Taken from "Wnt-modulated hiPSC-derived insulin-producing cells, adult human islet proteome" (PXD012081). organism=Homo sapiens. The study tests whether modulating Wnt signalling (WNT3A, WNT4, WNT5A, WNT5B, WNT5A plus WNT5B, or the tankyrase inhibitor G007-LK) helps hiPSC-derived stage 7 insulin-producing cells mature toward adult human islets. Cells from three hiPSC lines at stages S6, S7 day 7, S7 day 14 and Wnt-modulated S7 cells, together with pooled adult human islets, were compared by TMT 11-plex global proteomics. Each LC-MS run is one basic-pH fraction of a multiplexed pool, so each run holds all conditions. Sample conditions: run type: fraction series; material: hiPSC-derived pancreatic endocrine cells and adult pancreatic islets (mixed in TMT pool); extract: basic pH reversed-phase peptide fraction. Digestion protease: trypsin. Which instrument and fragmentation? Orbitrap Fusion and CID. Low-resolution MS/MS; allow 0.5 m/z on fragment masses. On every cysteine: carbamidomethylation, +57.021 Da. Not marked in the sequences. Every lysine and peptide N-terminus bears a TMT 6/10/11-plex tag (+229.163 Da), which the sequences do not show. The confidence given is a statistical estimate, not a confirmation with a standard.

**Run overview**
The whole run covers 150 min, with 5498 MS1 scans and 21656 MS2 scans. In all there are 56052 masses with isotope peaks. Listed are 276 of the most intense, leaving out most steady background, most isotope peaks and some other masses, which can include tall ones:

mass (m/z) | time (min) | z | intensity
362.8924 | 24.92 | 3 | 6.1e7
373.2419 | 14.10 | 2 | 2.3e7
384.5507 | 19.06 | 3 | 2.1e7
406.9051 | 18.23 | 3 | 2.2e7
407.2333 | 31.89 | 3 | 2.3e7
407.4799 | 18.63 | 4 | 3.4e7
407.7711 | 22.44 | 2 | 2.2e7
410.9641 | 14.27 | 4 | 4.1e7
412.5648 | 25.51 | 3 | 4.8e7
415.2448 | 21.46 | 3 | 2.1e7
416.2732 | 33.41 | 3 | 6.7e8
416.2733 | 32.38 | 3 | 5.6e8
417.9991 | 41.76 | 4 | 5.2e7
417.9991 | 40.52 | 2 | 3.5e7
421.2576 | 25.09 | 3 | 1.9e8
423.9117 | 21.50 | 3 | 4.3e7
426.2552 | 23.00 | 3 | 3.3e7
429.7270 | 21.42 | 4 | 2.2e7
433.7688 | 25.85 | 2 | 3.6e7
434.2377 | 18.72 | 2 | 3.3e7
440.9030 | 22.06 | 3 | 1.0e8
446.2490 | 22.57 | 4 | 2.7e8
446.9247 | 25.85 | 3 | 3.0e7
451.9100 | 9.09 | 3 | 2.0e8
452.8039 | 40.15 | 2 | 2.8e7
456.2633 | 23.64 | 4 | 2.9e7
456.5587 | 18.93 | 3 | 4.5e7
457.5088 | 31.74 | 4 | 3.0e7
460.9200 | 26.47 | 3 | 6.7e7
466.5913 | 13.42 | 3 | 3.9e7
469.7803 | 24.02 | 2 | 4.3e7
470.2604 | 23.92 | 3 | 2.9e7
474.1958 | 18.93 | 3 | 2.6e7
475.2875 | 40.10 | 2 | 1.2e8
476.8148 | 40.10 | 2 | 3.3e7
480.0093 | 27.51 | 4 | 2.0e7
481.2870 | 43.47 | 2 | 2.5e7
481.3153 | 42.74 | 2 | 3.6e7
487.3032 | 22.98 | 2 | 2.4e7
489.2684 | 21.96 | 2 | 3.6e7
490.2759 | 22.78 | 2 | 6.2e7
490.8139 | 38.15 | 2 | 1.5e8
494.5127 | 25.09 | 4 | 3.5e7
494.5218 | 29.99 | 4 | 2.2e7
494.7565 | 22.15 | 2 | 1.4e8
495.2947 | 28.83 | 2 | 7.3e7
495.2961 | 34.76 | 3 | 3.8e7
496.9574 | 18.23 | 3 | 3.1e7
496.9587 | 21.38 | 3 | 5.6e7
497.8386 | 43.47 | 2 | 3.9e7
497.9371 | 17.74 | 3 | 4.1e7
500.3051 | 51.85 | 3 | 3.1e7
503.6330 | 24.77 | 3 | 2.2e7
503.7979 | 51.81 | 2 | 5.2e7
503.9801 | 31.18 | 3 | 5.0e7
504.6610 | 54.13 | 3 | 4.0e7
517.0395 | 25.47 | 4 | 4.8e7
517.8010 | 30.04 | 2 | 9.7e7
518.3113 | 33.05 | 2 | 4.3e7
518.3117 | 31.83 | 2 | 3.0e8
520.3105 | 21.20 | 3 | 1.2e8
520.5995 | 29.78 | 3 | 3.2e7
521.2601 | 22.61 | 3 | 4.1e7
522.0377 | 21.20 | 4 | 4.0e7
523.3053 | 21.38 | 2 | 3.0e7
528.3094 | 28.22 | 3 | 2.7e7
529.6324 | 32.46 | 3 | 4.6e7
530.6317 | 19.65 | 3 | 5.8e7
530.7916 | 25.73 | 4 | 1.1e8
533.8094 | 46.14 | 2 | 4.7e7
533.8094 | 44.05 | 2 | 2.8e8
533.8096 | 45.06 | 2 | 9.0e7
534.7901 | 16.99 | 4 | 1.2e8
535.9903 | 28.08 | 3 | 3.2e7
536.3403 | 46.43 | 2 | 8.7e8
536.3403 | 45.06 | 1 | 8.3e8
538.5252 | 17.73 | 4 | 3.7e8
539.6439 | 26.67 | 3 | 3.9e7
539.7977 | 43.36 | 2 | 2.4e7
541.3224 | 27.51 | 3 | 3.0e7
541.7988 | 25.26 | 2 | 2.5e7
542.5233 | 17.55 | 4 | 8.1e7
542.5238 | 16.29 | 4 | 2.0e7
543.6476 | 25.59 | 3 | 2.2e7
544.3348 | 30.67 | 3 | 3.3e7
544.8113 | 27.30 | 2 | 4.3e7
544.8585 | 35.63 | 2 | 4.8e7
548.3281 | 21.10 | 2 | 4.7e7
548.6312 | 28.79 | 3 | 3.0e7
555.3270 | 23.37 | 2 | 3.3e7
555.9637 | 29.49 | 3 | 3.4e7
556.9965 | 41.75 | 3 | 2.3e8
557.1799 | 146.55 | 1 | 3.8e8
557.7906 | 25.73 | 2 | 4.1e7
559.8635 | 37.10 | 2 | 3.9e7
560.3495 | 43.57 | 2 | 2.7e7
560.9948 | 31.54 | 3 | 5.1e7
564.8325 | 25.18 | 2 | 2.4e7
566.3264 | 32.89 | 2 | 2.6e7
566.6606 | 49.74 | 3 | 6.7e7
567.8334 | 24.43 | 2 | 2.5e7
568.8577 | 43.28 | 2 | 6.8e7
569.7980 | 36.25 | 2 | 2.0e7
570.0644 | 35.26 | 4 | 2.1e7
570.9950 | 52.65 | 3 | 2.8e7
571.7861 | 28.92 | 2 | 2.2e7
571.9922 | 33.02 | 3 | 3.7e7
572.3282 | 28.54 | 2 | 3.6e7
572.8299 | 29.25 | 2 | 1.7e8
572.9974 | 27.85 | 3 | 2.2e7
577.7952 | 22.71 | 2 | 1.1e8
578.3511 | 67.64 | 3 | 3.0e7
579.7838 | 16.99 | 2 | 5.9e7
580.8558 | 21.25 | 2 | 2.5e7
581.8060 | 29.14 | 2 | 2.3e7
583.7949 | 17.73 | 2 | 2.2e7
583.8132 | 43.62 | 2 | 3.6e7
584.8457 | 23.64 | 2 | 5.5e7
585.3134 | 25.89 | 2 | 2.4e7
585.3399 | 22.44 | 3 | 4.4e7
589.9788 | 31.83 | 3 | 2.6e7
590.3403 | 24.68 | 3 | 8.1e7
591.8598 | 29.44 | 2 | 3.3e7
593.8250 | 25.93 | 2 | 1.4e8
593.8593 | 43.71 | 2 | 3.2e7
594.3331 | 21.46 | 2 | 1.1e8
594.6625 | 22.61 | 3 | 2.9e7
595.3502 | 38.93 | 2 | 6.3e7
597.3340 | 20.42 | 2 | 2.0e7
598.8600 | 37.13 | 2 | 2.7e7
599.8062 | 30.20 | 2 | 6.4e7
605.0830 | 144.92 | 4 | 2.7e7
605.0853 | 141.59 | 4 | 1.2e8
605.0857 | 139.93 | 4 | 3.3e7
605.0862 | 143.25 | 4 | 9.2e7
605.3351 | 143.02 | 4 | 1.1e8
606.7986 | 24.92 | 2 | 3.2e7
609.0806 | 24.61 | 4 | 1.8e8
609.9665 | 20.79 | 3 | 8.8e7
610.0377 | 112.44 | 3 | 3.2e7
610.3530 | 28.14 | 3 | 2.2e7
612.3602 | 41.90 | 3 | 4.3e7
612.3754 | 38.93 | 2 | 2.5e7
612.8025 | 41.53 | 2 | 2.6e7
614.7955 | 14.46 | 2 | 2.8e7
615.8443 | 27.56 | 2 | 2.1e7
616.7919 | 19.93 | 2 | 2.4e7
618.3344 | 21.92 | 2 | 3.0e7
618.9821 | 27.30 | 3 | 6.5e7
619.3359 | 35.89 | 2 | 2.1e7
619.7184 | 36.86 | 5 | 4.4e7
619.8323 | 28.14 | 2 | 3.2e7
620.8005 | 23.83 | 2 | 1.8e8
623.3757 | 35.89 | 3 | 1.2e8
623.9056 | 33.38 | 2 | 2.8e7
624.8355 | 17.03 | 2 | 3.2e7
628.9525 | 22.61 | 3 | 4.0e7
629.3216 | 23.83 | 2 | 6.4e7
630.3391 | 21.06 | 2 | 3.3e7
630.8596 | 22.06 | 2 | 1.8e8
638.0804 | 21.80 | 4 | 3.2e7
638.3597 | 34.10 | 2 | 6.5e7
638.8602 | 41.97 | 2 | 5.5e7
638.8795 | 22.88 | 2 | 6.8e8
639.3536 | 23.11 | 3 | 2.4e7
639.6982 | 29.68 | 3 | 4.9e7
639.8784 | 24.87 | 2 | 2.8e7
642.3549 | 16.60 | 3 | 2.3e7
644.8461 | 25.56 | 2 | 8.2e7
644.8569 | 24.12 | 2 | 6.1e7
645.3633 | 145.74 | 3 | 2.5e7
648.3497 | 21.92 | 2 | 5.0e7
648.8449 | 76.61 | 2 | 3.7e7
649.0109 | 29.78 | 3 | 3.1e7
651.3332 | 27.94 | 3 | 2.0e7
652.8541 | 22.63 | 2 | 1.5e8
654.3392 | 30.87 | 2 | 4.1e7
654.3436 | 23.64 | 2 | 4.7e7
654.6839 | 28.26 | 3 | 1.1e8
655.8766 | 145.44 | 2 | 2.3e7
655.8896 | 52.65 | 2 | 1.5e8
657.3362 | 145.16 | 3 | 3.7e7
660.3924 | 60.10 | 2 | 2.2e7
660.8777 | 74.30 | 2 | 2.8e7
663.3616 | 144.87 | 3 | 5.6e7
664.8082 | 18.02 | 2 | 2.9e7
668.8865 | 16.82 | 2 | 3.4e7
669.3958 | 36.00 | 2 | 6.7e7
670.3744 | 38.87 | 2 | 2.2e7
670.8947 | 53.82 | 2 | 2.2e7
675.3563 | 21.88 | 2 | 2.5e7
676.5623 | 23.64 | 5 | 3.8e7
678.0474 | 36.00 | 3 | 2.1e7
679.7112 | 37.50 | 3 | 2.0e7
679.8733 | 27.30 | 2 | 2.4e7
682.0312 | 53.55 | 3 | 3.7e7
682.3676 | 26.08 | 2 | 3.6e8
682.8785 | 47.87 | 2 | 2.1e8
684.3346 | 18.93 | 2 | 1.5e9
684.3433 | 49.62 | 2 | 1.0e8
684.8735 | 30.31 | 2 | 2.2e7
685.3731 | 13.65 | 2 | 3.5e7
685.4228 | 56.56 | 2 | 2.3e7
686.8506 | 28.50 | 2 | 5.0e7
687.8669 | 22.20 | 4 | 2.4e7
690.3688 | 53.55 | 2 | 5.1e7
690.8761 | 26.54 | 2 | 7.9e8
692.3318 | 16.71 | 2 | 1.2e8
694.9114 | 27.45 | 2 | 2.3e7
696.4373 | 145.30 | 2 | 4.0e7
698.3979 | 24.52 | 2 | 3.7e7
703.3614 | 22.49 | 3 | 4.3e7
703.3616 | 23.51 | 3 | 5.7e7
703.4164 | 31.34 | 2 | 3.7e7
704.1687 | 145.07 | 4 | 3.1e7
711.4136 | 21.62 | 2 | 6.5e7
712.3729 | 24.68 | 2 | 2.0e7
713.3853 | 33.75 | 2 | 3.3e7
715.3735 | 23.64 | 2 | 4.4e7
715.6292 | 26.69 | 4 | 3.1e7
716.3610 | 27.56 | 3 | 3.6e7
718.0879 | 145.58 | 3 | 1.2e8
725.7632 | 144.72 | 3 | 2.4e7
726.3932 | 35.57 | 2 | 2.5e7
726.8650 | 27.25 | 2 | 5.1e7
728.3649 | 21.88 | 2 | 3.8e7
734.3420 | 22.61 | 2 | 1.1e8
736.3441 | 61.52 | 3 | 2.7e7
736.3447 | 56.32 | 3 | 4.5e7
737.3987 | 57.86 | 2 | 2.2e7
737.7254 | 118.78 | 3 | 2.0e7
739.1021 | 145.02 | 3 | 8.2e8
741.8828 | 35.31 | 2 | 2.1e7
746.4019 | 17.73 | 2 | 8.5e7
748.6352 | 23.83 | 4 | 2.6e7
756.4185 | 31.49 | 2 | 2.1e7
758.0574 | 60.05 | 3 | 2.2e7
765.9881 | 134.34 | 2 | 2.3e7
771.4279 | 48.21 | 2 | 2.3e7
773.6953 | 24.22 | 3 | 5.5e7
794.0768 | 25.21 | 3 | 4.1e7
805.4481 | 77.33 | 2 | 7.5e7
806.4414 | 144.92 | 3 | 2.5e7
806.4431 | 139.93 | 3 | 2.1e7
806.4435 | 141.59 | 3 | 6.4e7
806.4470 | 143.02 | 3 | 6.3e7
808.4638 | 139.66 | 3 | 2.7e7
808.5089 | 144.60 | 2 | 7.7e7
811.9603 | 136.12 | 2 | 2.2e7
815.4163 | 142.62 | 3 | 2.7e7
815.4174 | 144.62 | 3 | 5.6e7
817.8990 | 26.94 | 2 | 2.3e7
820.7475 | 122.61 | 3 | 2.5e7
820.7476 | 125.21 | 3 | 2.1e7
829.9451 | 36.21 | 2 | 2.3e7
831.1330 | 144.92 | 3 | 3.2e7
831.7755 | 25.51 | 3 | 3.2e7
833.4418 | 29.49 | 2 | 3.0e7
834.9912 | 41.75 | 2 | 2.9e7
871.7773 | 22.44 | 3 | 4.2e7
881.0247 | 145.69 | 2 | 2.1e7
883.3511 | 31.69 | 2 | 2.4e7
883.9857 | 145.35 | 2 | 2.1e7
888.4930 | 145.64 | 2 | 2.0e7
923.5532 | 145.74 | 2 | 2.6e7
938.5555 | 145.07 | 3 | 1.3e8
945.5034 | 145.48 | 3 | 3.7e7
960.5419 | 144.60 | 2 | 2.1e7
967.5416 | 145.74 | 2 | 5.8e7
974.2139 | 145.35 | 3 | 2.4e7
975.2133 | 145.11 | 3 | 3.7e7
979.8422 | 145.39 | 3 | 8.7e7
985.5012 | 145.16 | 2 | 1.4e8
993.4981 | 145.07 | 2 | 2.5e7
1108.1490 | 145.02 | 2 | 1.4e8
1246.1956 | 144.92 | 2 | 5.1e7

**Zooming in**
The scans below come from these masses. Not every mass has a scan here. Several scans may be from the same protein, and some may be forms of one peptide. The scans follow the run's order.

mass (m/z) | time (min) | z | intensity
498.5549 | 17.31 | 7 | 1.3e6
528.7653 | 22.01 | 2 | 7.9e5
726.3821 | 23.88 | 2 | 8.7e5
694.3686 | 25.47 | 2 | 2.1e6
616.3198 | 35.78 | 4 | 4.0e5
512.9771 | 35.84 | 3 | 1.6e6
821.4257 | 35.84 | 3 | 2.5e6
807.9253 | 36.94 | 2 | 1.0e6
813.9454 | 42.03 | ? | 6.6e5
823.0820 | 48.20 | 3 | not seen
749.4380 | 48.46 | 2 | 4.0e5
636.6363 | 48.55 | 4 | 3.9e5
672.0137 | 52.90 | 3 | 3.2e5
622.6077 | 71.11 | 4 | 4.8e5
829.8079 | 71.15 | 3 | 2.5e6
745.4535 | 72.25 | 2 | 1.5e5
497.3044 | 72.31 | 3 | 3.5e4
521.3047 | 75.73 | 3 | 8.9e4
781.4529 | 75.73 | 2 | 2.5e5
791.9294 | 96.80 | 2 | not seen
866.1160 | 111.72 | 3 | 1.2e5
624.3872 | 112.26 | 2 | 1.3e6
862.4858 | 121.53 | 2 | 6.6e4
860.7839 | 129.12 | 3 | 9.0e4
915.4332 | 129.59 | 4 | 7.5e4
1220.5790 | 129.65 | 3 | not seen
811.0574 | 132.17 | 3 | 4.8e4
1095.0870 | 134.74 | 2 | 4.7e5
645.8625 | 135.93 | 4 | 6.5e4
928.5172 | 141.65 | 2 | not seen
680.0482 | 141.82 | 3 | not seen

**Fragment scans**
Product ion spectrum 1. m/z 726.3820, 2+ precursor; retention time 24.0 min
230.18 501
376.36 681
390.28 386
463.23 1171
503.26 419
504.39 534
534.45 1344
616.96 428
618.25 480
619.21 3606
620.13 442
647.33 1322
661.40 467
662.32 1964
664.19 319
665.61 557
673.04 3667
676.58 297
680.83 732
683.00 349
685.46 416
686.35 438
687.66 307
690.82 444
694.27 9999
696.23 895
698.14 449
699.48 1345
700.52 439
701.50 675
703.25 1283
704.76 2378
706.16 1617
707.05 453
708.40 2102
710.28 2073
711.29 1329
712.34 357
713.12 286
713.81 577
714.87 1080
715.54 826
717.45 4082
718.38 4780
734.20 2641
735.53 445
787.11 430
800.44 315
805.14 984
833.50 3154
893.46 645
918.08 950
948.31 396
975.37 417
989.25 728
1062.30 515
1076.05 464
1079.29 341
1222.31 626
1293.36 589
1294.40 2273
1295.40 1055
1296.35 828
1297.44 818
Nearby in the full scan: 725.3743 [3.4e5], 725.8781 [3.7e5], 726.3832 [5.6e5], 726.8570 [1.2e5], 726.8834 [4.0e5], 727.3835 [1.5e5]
Matched peaks:
- 463.23: y2
- 534.45: y3
- 647.33: y4
- 718.38: y5
- 833.50: y6
- 619.21: b3
- 734.20: b4
- 805.14: b5
- 989.25: b7
- 717.45: precursor-H2O²⁺
- 620.13: b3 iso1
Top candidate: CNDDALASK
Match probability: 0.99
Not ruled out: none

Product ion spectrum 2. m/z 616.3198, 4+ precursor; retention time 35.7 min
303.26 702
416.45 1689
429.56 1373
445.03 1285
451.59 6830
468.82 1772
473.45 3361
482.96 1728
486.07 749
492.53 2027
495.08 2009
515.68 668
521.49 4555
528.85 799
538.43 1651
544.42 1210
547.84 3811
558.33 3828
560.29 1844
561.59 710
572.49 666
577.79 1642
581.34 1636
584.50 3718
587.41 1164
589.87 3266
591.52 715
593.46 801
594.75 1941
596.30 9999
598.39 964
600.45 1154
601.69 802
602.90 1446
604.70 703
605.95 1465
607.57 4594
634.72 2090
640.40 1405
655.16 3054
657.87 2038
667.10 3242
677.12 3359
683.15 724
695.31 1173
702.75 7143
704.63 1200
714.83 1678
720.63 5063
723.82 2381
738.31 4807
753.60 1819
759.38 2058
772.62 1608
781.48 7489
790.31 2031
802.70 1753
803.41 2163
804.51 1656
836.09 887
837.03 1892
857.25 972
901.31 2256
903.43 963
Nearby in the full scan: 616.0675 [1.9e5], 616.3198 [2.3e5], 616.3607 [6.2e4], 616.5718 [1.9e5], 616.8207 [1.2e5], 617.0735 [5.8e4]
Matched peaks:
- 303.26: y2
- 416.45: y3
- 544.42: y4
- 445.03: b4²⁺
- 667.10: b8²⁺
- 702.75: b9²⁺
- 738.31: b10²⁺
- 781.48: b11²⁺
- 903.43: b13²⁺
- 640.40: y5-NH3
Top candidate: GKEDEGEEAASPM[Oxidation]LQIQR
Match probability: 0.99
Not ruled out: none

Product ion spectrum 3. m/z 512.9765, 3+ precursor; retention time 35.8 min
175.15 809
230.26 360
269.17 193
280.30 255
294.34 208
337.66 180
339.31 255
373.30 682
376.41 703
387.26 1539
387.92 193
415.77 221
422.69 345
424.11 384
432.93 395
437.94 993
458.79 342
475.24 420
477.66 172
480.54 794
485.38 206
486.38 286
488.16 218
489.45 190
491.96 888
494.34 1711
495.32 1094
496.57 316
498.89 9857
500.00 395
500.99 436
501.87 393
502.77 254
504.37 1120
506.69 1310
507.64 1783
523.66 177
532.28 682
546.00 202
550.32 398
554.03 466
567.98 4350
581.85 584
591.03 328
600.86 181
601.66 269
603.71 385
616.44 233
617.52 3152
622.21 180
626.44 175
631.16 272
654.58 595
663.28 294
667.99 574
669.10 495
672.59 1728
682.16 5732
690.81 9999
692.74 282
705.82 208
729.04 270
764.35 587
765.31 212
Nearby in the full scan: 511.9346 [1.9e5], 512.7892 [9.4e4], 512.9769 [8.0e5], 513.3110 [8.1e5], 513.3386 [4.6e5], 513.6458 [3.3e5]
Matched peaks:
- 175.15: y1
- 550.32: y4
- 663.28: y5
- 764.35: y6
- 387.26: b3²⁺
- 437.94: b4²⁺
- 494.34: b5²⁺
- 567.98: b6²⁺
- 617.52: b7²⁺
- 682.16: b8²⁺
- 616.44: a2
- 765.31: y6 iso1
Top candidate: KGETIFVER
Match probability: 0.99
Not ruled out: none

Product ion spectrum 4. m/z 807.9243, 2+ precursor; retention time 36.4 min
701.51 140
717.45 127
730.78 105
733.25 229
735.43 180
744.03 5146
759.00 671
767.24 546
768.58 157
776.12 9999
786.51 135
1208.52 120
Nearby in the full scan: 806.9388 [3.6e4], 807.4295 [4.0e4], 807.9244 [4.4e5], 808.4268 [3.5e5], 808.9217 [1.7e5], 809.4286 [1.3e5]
Matched peaks: none
Top candidate: LCM[Oxidation]SLM[Oxidation]QNK
Match probability: 0.60
Not ruled out: none of these (0.40)

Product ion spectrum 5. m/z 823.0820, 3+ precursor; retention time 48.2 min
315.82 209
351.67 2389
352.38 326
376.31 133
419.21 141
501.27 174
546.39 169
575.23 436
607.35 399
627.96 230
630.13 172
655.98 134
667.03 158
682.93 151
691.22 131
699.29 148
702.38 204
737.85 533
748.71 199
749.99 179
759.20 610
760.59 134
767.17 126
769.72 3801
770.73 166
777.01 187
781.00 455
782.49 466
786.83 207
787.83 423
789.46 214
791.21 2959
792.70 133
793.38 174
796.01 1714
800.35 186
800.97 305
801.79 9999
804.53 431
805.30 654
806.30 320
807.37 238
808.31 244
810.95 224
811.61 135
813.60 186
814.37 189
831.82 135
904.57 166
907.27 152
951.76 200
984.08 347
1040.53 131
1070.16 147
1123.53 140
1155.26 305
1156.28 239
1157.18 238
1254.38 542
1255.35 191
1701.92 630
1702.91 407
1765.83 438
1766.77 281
Matched peaks:
- 315.82: y5²⁺
- 627.96: y10²⁺
- 801.79: y13²⁺
- 1765.83: y14
- 702.38: b2
- 351.67: b2²⁺
- 607.35: b6²⁺
- 781.00: b9²⁺
- 984.08: b12²⁺
- 1766.77: y14 iso1
Top candidate: KN[Deamidated]YM[Oxidation]SNPSYNYEIVNR
Match probability: 0.95
Not ruled out: none

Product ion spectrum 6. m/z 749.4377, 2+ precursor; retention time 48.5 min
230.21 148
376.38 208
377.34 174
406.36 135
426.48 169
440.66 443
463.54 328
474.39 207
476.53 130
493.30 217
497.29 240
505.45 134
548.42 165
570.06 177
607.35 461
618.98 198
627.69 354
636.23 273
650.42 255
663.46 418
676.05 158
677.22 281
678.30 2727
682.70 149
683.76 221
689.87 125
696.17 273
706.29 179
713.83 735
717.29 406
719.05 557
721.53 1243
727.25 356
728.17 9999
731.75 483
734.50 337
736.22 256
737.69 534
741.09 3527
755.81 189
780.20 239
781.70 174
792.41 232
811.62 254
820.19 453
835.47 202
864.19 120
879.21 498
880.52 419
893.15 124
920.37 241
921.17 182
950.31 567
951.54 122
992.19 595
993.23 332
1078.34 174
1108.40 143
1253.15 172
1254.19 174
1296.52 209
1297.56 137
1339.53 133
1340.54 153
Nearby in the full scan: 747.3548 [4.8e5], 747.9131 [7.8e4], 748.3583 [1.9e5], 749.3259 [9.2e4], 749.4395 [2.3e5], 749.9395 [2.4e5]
Matched peaks:
- 719.05: y4
- 820.19: y5
- 992.19: y7
- 678.30: b4
- 879.21: a6
- 741.09: precursor-NH3²⁺
- 993.23: y7 iso1
Top candidate: YLTATQNTK
Match probability: 0.90
Not ruled out: none

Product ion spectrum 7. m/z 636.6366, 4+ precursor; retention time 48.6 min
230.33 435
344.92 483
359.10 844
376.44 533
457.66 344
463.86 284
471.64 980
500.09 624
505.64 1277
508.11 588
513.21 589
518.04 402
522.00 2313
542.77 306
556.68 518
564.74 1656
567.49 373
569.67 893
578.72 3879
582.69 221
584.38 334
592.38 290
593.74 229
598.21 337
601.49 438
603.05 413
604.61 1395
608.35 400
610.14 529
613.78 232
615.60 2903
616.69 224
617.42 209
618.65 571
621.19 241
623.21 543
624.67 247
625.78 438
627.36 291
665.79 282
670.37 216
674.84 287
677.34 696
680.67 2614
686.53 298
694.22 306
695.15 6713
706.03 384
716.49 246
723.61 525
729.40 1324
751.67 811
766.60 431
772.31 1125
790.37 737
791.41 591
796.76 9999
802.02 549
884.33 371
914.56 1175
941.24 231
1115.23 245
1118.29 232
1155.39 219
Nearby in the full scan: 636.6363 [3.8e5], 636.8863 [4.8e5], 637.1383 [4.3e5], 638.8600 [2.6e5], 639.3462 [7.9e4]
Matched peaks:
- 376.44: y1
- 677.34: y4
- 603.05: y7²⁺
- 695.15: y9²⁺
- 751.67: y10²⁺
- 802.02: y11²⁺
- 914.56: y13²⁺
- 729.40: y14³⁺
- 359.10: b1
- 716.49: b2
- 471.64: b4²⁺
- 522.00: b5²⁺
- 578.72: b6²⁺
- 670.37: b8²⁺
- 706.03: b9²⁺
- 680.67: b13³⁺
Top candidate: EKPQTLPSAVKGDEK
Match probability: 0.99
Not ruled out: none

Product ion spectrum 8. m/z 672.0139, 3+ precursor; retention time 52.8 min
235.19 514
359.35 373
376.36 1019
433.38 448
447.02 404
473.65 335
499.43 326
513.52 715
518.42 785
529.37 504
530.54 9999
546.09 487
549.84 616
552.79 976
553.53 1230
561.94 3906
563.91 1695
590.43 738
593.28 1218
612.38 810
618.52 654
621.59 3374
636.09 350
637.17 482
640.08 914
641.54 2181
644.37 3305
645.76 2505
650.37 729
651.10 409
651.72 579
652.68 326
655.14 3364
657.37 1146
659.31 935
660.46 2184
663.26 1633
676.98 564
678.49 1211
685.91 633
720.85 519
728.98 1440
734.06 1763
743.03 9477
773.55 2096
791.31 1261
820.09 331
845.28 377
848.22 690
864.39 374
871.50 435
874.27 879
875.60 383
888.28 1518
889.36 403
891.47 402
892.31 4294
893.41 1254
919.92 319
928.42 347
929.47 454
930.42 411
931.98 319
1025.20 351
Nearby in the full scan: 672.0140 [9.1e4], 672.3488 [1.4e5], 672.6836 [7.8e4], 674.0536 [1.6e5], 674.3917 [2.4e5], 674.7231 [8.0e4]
Matched peaks:
- 376.36: y1
- 433.38: y2
- 530.54: y3
- 659.31: y4
- 773.55: y5
- 888.28: y6
- 561.94: y8²⁺
- 685.91: y10²⁺
- 529.37: b3
- 644.37: b4
- 892.31: b6
- 563.91: b8²⁺
- 621.59: b9²⁺
- 678.49: b10²⁺
- 743.03: b11²⁺
- 734.06: b11-H2O²⁺
- 552.79: y13³⁺ or y8-H2O²⁺
- 612.38: y9²⁺ or b9-H2O²⁺
- 791.31: b5 or b12²⁺
- 889.36: y6 iso1
- 893.41: b6 iso1
Top candidate: ELGDFTPHDNEPGK
Match probability: 0.99
Not ruled out: none

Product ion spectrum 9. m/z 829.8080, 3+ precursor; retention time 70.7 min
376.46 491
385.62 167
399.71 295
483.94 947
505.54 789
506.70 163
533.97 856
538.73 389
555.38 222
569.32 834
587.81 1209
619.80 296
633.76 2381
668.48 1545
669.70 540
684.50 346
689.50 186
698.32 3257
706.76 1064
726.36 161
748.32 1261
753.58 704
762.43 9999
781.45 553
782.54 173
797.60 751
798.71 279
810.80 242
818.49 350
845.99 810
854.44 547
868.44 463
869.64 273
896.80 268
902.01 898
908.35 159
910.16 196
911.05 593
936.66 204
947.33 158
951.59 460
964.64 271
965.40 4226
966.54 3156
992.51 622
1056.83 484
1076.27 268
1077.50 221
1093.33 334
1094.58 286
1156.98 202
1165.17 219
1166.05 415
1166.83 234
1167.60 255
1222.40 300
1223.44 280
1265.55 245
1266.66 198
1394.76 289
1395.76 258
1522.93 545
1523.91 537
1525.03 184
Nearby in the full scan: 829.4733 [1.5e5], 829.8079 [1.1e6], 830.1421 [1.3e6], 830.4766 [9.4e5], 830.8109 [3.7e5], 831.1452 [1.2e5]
Matched peaks:
- 376.46: y1
- 505.54: y2
- 668.48: y3
- 781.45: y4
- 868.44: y5
- 965.40: y6
- 845.99: y13²⁺
- 684.50: b2
- 569.32: b7²⁺
- 633.76: b8²⁺
- 1394.76: b9
- 698.32: b9²⁺
- 1522.93: b10
- 762.43: b10²⁺
- 810.80: b11²⁺
- 1056.83: b15²⁺
- 506.70: y2 iso1
- 782.54: y4 iso1
- 869.64: y5 iso1
- 966.54: y6 iso1
- 1395.76: b9 iso1
- 1523.91: b10 iso1
Top candidate: KPLPGNAEEQPSLYEK
Match probability: 0.99
Not ruled out: none

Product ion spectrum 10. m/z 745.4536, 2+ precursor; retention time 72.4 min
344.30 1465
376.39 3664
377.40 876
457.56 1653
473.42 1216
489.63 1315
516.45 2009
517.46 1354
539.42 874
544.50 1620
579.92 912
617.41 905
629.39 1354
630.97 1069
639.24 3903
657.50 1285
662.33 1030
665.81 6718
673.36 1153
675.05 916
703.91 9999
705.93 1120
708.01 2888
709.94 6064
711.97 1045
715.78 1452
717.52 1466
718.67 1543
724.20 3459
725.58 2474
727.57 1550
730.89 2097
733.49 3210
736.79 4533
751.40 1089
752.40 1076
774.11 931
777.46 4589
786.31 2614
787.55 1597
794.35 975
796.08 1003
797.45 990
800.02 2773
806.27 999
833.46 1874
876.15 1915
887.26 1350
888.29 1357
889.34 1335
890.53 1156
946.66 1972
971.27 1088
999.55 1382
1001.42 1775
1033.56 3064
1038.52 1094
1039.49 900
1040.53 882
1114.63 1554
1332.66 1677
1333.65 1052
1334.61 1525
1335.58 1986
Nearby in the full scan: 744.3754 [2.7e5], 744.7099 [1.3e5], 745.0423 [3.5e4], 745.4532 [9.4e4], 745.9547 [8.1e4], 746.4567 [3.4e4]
Matched peaks:
- 376.39: y1
- 489.63: y2
- 617.41: y3
- 833.46: y5
- 946.66: y6
- 1033.56: y7
- 344.30: b1
- 457.56: b2
- 544.50: b3
- 657.50: b4
- 786.31: b5
- 1001.42: b7
- 1114.63: b8
- 516.45: a3
- 736.79: precursor-H2O²⁺
- 377.40: y1 iso1
Top candidate: NLSLESQIK
Match probability: 0.99
Not ruled out: none

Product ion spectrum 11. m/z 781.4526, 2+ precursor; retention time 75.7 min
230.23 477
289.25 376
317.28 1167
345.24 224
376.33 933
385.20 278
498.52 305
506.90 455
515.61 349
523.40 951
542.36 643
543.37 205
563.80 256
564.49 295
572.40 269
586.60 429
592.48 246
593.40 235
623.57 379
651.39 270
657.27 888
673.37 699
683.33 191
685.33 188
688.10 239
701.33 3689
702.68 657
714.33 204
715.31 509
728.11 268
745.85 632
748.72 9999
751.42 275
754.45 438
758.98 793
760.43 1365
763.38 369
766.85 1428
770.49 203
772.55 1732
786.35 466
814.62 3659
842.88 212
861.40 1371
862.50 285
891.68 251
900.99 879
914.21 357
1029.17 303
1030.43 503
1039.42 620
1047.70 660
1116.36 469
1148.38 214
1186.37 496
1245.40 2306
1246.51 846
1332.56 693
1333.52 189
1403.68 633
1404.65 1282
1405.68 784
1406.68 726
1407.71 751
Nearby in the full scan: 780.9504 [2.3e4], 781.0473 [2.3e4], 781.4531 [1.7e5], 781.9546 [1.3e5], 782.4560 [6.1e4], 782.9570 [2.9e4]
Matched peaks:
- 376.33: y1
- 523.40: y2
- 651.39: y3
- 748.72: y4
- 861.40: y5
- 1047.70: y7
- 623.57: y9²⁺
- 317.28: b1
- 572.40: b4
- 701.33: b5
- 814.62: b6
- 1039.42: b8
- 683.33: b5-H2O
- 289.25: a1
- 673.37: a5
- 772.55: precursor-H2O²⁺
- 862.50: y5 iso1
Top candidate: SPTGEIPQFK
Match probability: 0.99
Not ruled out: none

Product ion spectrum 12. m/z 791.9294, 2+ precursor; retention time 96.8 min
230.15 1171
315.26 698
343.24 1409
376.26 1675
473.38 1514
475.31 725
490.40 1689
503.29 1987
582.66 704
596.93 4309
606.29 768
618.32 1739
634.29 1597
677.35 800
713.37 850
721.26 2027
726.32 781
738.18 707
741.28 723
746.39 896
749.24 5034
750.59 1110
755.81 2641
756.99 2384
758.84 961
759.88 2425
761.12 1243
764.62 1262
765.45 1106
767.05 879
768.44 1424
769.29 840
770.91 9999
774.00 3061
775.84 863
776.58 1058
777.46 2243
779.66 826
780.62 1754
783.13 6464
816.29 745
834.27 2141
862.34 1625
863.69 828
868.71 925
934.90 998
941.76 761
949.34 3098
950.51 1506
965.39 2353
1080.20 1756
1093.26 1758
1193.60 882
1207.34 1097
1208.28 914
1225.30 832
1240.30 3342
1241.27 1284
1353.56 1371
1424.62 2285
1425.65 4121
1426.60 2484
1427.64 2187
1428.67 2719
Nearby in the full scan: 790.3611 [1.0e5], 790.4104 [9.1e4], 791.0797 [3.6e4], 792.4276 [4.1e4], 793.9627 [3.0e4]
Matched peaks:
- 376.26: y1
- 490.40: y2
- 618.32: y3
- 749.24: y4
- 862.34: y5
- 949.34: y6
- 1080.20: y7
- 1240.30: y8
- 343.24: b1
- 503.29: b2
- 634.29: b3
- 721.26: b4
- 834.27: b5
- 965.39: b6
- 1093.26: b7
- 1207.34: b8
- 816.29: b5-H2O
- 315.26: a1
- 606.29: a3
- 783.13: precursor-H2O²⁺
- 950.51: y6 iso1
- 1208.28: b8 iso1
- 1241.27: y8 iso1
Top candidate: LCMSLMQNK
Match probability: 0.99
Not ruled out: none

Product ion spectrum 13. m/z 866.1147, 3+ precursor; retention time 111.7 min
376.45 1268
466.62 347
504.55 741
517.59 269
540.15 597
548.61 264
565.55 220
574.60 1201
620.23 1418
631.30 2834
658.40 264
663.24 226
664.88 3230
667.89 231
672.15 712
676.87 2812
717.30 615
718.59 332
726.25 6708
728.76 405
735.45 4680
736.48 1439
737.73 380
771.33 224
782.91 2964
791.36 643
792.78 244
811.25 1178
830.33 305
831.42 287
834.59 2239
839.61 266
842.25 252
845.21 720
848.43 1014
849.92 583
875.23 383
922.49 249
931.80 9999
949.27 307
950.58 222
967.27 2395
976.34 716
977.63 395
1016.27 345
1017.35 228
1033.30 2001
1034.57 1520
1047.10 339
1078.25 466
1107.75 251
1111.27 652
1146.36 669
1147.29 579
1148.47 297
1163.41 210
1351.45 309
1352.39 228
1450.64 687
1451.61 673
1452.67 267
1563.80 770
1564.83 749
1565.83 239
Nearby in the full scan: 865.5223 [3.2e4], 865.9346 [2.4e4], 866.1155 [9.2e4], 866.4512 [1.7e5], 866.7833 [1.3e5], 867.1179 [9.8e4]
Matched peaks:
- 376.45: y1
- 735.45: y4
- 848.43: y5
- 1033.30: y7
- 663.24: b4
- 791.36: b5
- 620.23: b9²⁺
- 1450.64: b11
- 726.25: b11²⁺
- 1563.80: b12
- 811.25: b13²⁺
- 931.80: b15²⁺
- 967.27: b16²⁺
- 1047.10: b17²⁺
- 1111.27: b18²⁺
- 736.48: y4 iso1
- 1451.61: b11 iso1
- 1564.83: b12 iso1
Top candidate: GM[Oxidation]QTQSAECLVIGQIACQK
Match probability: 0.99
Not ruled out: none

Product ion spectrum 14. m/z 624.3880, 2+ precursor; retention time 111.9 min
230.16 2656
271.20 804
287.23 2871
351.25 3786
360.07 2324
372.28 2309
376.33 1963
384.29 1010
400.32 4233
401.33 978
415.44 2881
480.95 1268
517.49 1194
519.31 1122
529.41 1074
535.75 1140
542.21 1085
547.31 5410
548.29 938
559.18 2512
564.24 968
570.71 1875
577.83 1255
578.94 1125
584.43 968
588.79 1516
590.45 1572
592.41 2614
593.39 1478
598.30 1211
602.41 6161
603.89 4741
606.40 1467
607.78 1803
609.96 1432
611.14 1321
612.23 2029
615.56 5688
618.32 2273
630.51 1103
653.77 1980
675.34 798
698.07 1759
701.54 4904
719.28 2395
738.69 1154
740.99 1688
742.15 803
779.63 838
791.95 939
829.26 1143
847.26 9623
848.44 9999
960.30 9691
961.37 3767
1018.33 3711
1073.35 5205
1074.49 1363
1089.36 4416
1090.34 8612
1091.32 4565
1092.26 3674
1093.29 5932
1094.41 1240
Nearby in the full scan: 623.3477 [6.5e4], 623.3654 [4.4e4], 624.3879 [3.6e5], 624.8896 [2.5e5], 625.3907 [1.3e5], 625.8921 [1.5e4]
Matched peaks:
- 630.51: y5
- 701.54: y6
- 351.25: y6²⁺
- 848.44: y7
- 287.23: b1
- 400.32: b2
- 547.31: b3
- 618.32: b4
- 719.28: b5
- 847.26: b6
- 960.30: b7
- 1073.35: b8
- 372.28: a2
- 519.31: a3
- 529.41: y4 or b3-H2O
- 615.56: precursor-H2O²⁺
- 548.29: b3 iso1
- 1074.49: b8 iso1
Top candidate: GLFATQLIR
Match probability: 0.99
Not ruled out: none

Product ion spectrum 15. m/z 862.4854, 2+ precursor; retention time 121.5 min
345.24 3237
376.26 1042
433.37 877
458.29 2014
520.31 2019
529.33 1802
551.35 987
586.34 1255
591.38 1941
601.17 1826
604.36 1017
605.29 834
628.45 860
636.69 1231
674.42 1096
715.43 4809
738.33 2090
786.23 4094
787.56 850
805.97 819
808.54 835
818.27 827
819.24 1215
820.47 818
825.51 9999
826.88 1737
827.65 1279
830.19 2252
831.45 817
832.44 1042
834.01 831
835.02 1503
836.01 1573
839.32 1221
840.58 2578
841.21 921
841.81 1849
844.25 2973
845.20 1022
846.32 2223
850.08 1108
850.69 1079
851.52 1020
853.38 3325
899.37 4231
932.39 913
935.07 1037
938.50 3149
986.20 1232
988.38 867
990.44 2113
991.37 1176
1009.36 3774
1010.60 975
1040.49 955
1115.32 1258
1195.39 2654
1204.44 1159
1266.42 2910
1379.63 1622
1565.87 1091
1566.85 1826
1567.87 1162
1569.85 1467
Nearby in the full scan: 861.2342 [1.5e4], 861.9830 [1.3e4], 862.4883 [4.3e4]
Matched peaks:
- 376.26: y1
- 433.37: y2
- 520.31: y3
- 591.38: y4
- 738.33: y5
- 825.51: y6
- 938.50: y7
- 1009.36: y8
- 1195.39: y10
- 1266.42: y11
- 1379.63: y12
- 345.24: b1
- 458.29: b2
- 529.33: b3
- 586.34: b4
- 715.43: b5
- 786.23: b6
- 899.37: b7
- 1204.44: b10
- 853.38: precursor-H2O²⁺
Top candidate: DIAGEAISFASGK
Match probability: 0.99
Not ruled out: none

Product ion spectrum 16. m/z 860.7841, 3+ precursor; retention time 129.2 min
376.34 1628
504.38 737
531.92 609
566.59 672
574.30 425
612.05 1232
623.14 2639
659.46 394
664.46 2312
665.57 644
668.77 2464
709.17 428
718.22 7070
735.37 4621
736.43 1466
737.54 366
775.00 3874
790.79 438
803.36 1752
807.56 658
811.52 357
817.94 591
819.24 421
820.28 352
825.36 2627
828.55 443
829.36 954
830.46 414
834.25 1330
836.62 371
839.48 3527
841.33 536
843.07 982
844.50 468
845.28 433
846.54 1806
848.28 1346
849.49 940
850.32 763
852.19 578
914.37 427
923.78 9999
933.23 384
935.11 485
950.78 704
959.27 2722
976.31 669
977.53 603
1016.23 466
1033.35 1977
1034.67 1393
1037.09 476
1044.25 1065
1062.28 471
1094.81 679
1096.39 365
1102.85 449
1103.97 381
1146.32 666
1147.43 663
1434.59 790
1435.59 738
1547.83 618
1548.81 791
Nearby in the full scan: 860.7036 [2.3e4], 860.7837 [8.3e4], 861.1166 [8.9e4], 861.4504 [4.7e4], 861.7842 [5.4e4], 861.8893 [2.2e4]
Compared with scan 13, the neutral mass is about 15.99 Da lighter. The peaks in common include scan 13's y1, y4, y5 and y7. Shifted by that mass, divided by the ion's charge: scan 13's b9²⁺ to 612.05, b11 to 1434.59, b11²⁺ to 718.22, b12 to 1547.83, b13²⁺ to 803.36.
Matched peaks:
- 376.34: y1
- 504.38: y2
- 664.46: y3
- 735.37: y4
- 848.28: y5
- 976.31: y6
- 1033.35: y7
- 623.14: y9²⁺
- 933.23: b7
- 1062.28: b8
- 612.05: b9²⁺
- 668.77: b10²⁺
- 1434.59: b11
- 718.22: b11²⁺
- 1547.83: b12
- 803.36: b13²⁺
- 923.78: b15²⁺
- 1044.25: b8-H2O
- 914.37: b15-H2O²⁺
- 834.25: a6
- 665.57: y3 iso1
- 736.43: y4 iso1
- 1435.59: b11 iso1
Top candidate: GMQTQSAECLVIGQIACQK
Match probability: 0.99
Not ruled out: none

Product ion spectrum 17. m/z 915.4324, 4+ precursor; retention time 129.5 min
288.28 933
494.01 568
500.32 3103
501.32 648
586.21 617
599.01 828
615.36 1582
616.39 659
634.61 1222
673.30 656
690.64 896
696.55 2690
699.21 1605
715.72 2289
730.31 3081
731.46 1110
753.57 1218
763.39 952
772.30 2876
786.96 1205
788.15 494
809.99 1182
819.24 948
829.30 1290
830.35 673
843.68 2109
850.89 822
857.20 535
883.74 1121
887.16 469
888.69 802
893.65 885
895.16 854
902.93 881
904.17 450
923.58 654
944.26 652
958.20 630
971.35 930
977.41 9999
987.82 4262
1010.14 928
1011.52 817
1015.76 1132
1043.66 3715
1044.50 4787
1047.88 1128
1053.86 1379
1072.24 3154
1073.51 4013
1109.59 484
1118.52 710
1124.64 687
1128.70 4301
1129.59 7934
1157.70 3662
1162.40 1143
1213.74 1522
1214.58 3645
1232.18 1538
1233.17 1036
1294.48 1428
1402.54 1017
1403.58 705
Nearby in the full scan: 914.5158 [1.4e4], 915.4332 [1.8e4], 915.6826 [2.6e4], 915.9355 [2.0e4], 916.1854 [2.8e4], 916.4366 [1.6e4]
Matched peaks:
- 288.28: y2
- 500.32: y4
- 615.36: y5
- 730.31: y6
- 829.30: y7
- 1072.24: y9
- 673.30: y11²⁺
- 1402.54: y12
- 786.96: y14²⁺
- 1232.18: y21²⁺
- 586.21: b4
- 494.01: b7²⁺
- 599.01: b9²⁺
- 634.61: b10²⁺
- 699.21: b11²⁺
- 763.39: b12²⁺
- 923.58: b14²⁺
- 1043.66: b16²⁺
- 1128.70: b18²⁺
- 1157.70: b19²⁺
- 1214.58: b20²⁺
- 1294.48: b21²⁺
- 843.68: y15²⁺ or b13²⁺
- 987.82: y17²⁺ or b15²⁺
- 501.32: y4 iso1
- 616.39: y5 iso1
- 731.46: y6 iso1
- 1403.58: y12 iso1
Top candidate: AVGEPM[Oxidation]RPLAEECCQLGLGLCDQVDDPDLR
Match probability: 0.99
Not ruled out: none

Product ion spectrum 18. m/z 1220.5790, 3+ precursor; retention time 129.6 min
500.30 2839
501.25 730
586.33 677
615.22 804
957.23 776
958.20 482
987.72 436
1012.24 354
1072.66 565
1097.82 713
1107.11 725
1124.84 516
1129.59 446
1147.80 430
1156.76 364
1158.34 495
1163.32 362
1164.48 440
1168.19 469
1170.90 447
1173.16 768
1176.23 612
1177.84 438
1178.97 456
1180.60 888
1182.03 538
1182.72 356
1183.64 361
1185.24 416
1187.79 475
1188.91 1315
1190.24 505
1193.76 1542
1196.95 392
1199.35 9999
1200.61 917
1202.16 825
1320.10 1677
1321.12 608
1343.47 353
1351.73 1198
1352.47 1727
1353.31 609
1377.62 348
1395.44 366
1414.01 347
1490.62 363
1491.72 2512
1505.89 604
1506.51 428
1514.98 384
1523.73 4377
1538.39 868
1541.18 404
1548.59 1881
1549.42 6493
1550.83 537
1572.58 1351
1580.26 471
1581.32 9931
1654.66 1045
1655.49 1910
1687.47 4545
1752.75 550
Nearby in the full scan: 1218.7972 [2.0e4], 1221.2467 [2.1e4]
Matched peaks:
- 500.30: y4
- 615.22: y5
- 957.23: y8
- 1572.58: y14
- 586.33: b4
- 1351.73: b22²⁺
- 1580.26: b26²⁺
- 501.25: y4 iso1
- 958.20: y8 iso1
Top candidate: AVGEPM[Oxidation]RPLAEECCQLGLGLCDQVDDPDLR at M+1
Match probability: 0.60
Not ruled out: AVGEP[Oxidation]MRPLAEECCQLGLGLCDQVDDPDLR at M+1 (0.10); AVGEPMRP[Oxidation]LAEECCQLGLGLCDQVDDPDLR at M+1 (0.10); none of these (0.20)
The site of the modification is ambiguous.

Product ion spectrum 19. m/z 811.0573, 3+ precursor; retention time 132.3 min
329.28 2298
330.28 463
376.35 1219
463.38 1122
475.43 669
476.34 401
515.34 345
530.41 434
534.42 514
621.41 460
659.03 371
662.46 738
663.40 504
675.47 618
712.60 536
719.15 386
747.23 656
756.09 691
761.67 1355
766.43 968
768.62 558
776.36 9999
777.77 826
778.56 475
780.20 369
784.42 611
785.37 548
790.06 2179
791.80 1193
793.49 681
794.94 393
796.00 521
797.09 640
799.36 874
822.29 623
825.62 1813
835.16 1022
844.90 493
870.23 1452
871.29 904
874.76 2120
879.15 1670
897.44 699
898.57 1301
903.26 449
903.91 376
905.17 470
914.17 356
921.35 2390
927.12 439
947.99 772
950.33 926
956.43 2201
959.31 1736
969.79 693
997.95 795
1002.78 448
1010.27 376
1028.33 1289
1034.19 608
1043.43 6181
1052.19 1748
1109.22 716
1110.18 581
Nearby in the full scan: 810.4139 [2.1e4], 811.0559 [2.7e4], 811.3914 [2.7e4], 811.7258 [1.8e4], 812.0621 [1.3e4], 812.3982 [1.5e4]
Matched peaks:
- 329.28: y3
- 515.34: y5
- 675.47: y6
- 822.29: y7
- 921.35: y8
- 776.36: b6
- 879.15: b15²⁺
- 959.31: b16²⁺
- 1052.19: b18²⁺
Top candidate: DGFLGGM[Oxidation]SVNTGEVFCSVPGR
Match probability: 0.99
Not ruled out: none

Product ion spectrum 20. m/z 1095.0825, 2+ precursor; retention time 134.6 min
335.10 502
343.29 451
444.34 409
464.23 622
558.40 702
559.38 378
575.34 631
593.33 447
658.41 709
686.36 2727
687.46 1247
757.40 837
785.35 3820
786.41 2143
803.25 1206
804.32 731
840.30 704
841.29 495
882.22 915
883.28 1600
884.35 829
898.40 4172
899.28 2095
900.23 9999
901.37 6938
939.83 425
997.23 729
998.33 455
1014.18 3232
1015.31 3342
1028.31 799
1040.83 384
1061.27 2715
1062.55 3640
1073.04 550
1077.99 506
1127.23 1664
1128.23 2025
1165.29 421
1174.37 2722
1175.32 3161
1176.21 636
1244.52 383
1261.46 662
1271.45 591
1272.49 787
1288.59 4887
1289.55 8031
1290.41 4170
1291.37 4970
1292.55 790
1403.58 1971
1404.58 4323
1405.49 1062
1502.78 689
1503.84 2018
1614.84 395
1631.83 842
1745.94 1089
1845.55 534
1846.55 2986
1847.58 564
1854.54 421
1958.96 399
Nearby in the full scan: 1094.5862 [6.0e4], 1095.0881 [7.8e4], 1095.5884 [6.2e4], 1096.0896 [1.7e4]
Matched peaks:
- 335.10: y2
- 464.23: y3
- 803.25: y6
- 900.23: y7
- 1015.31: y8
- 1128.23: y9
- 1291.37: y10
- 1404.58: y11
- 1503.84: y12
- 1631.83: y13
- 1745.94: y14
- 1846.55: y15
- 343.29: b1
- 444.34: b2
- 558.40: b3
- 686.36: b4
- 785.35: b5
- 898.40: b6
- 1061.27: b7
- 1174.37: b8
- 1289.55: b9
- 882.22: y7-H2O
- 883.28: y7-NH3
- 997.23: y8-H2O
- 1271.45: b9-H2O
- 1272.49: b9-NH3
- 658.41: a4
- 757.40: a5
- 687.46: b4 iso1
- 786.41: b5 iso1
- 804.32: y6 iso1
- 884.35: y7-NH3 iso1
- 899.28: b6 iso1
- 901.37: y7 iso1
- 1290.41: b9 iso1
- 1292.55: y10 iso1
- 1405.49: y11 iso1
- 1847.58: y15 iso1
Top candidate: ITNQVIYLN[Deamidated]PPIEECR
Match probability: 0.90
Not ruled out: none

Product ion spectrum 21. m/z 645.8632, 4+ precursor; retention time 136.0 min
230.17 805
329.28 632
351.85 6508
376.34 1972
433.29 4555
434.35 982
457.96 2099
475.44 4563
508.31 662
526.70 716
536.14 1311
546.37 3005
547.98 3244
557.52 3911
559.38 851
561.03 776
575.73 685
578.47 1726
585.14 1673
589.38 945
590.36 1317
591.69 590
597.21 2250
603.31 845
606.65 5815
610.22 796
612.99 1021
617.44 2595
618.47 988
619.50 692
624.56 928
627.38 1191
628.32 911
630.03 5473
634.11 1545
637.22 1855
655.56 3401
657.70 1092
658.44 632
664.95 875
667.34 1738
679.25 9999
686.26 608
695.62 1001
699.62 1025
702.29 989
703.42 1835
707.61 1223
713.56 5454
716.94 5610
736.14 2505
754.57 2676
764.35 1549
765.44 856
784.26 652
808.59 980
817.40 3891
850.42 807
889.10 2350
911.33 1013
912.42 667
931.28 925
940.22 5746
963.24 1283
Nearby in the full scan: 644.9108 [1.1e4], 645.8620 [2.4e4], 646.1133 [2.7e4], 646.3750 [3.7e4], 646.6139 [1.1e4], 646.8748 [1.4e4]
Matched peaks:
- 376.34: y1
- 433.29: y2
- 546.37: y3
- 617.44: y4
- 764.35: y5
- 578.47: y8²⁺
- 940.22: y14²⁺
- 702.29: b2
- 351.85: b2²⁺
- 457.96: b4²⁺
- 713.56: b8²⁺
- 557.52: b10³⁺
- 606.65: b11³⁺
- 655.56: b12³⁺
- 679.25: b13³⁺
- 716.94: b14³⁺
- 559.38: a1
- 434.35: y2 iso1
- 618.47: y4 iso1
- 765.44: y5 iso1
Top candidate: KDPDINM[Oxidation]HPFFFALGK
Match probability: 0.99
Not ruled out: none

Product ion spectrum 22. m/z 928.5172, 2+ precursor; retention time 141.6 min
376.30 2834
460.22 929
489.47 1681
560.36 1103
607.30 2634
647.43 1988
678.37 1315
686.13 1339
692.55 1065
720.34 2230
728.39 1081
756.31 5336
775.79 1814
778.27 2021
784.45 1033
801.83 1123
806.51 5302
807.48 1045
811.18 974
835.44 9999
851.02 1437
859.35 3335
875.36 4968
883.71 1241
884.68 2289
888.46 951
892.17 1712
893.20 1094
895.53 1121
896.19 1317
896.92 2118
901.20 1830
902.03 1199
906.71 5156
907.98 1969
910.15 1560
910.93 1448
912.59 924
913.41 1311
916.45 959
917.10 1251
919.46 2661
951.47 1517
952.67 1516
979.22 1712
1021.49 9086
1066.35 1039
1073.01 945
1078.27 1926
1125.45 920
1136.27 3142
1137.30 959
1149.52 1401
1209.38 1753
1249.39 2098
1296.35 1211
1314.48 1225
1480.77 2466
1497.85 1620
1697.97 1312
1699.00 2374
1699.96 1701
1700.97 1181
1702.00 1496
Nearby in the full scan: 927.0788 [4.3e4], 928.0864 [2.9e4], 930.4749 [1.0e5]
Matched peaks:
- 376.30: y1
- 489.47: y2
- 560.36: y3
- 647.43: y4
- 778.27: y5
- 1021.49: y8
- 1136.27: y9
- 1249.39: y10
- 1497.85: y12
- 460.22: b2
- 607.30: b3
- 720.34: b4
- 835.44: b5
- 979.22: b7
- 1209.38: b9
- 1480.77: b12
- 916.45: y7-H2O
- 919.46: precursor-H2O²⁺
- 1137.30: y9 iso1
Top candidate: ETFIDSGVMSAIK
Match probability: 0.99
Not ruled out: none

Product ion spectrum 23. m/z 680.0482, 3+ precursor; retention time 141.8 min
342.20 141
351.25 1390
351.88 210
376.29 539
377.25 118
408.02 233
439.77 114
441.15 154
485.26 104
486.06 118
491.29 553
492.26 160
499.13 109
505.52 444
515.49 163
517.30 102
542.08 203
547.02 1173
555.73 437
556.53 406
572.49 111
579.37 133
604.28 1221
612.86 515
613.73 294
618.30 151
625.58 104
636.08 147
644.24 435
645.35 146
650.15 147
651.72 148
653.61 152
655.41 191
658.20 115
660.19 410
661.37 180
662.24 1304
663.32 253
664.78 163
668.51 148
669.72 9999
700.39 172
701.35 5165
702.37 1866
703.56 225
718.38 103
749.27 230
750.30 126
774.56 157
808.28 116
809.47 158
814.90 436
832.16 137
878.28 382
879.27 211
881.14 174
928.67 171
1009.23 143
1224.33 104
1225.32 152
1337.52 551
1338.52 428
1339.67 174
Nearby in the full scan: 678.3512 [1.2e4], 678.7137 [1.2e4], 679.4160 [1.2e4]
Matched peaks:
- 376.29: y1
- 491.29: y2
- 604.28: y3
- 701.35: y4
- 351.25: y4²⁺
- 408.02: y5²⁺
- 749.27: b5
- 878.28: b6
- 505.52: b7²⁺
- 555.73: b8²⁺
- 612.86: b9²⁺
- 1337.52: b10
- 669.72: b10²⁺
- 547.02: b8-H2O²⁺
- 660.19: b10-H2O²⁺
- 377.25: y1 iso1
- 492.26: y2 iso1
- 702.37: y4 iso1
- 750.30: b5 iso1
- 879.27: b6 iso1
- 1338.52: b10 iso1
Top candidate: TVYGVEMTNLPLDK
Match probability: 0.99
Not ruled out: none

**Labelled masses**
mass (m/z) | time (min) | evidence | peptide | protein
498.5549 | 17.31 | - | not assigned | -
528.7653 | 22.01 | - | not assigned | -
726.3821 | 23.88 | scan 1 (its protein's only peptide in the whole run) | CNDDALASK | SMPD3 (rests on one peptide)
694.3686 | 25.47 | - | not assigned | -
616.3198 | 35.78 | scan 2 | GKEDEGEEAASPM[Oxidation]LQIQR | DYNC1H1
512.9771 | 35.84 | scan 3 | KGETIFVER | SMYD5
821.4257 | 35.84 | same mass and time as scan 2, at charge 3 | GKEDEGEEAASPM[Oxidation]LQIQR | DYNC1H1
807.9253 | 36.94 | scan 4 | LCM[Oxidation]SLM[Oxidation]QNK (uncertain) | PSMD1, if the peptide is right
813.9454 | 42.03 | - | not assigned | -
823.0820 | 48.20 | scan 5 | KN[Deamidated]YM[Oxidation]SNPSYNYEIVNR | DYNC1H1
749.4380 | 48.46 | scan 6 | YLTATQNTK | RALGAPA2
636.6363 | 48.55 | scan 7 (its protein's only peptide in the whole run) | EKPQTLPSAVKGDEK | PPP1R8 (rests on one peptide)
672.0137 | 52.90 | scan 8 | ELGDFTPHDNEPGK | PAXBP1
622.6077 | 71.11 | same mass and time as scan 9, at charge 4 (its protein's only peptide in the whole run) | KPLPGNAEEQPSLYEK | TMEM35A (rests on one peptide)
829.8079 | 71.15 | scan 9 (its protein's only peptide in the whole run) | KPLPGNAEEQPSLYEK | TMEM35A (rests on one peptide)
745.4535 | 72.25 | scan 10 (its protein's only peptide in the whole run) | NLSLESQIK | OBI1 (rests on one peptide)
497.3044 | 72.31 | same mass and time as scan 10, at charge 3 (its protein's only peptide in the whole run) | NLSLESQIK | OBI1 (rests on one peptide)
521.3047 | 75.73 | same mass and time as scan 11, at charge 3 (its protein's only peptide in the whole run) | SPTGEIPQFK | DIP2C (rests on one peptide)
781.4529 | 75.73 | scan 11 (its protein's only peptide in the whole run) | SPTGEIPQFK | DIP2C (rests on one peptide)
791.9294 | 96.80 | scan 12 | LCMSLMQNK | PSMD1
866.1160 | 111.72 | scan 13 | GM[Oxidation]QTQSAECLVIGQIACQK | EEFSEC
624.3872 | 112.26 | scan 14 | GLFATQLIR | SMYD5
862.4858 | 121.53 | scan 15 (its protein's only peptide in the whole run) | DIAGEAISFASGK | PPP2R3A (rests on one peptide)
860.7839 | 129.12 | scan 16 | GMQTQSAECLVIGQIACQK | EEFSEC
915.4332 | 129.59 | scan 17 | AVGEPM[Oxidation]RPLAEECCQLGLGLCDQVDDPDLR | IPO4
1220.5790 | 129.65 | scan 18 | AVGEPM[Oxidation]RPLAEECCQLGLGLCDQVDDPDLR at M+1 (site uncertain) | IPO4
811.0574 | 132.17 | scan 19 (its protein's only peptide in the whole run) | DGFLGGM[Oxidation]SVNTGEVFCSVPGR | TFAP2B (rests on one peptide)
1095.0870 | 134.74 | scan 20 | ITNQVIYLN[Deamidated]PPIEECR | DYNC1H1
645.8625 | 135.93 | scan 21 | KDPDINM[Oxidation]HPFFFALGK | FADS1
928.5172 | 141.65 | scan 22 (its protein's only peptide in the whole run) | ETFIDSGVMSAIK | IWS1 (rests on one peptide)
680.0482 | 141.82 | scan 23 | TVYGVEMTNLPLDK | RALGAPA2

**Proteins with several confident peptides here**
- Scans 2, 5 and 20: 3 peptides of Cytoplasmic dynein 1 heavy chain 1 (DYNC1H1, Q14204). These scans cover residues 964-979, 2400-2417 and 3369-3384 of its 4646 residues.
- Scans 3 and 14: 2 peptides of Protein-lysine N-trimethyltransferase SMYD5 (SMYD5, Q6GMV2). These scans cover residues 35-52 of its 418 residues.
- Scans 6 and 23: 2 peptides of Ral GTPase-activating protein subunit alpha-2 (RALGAPA2, Q2PPJ7). These scans cover residues 316-324 and 654-667 of its 1873 residues.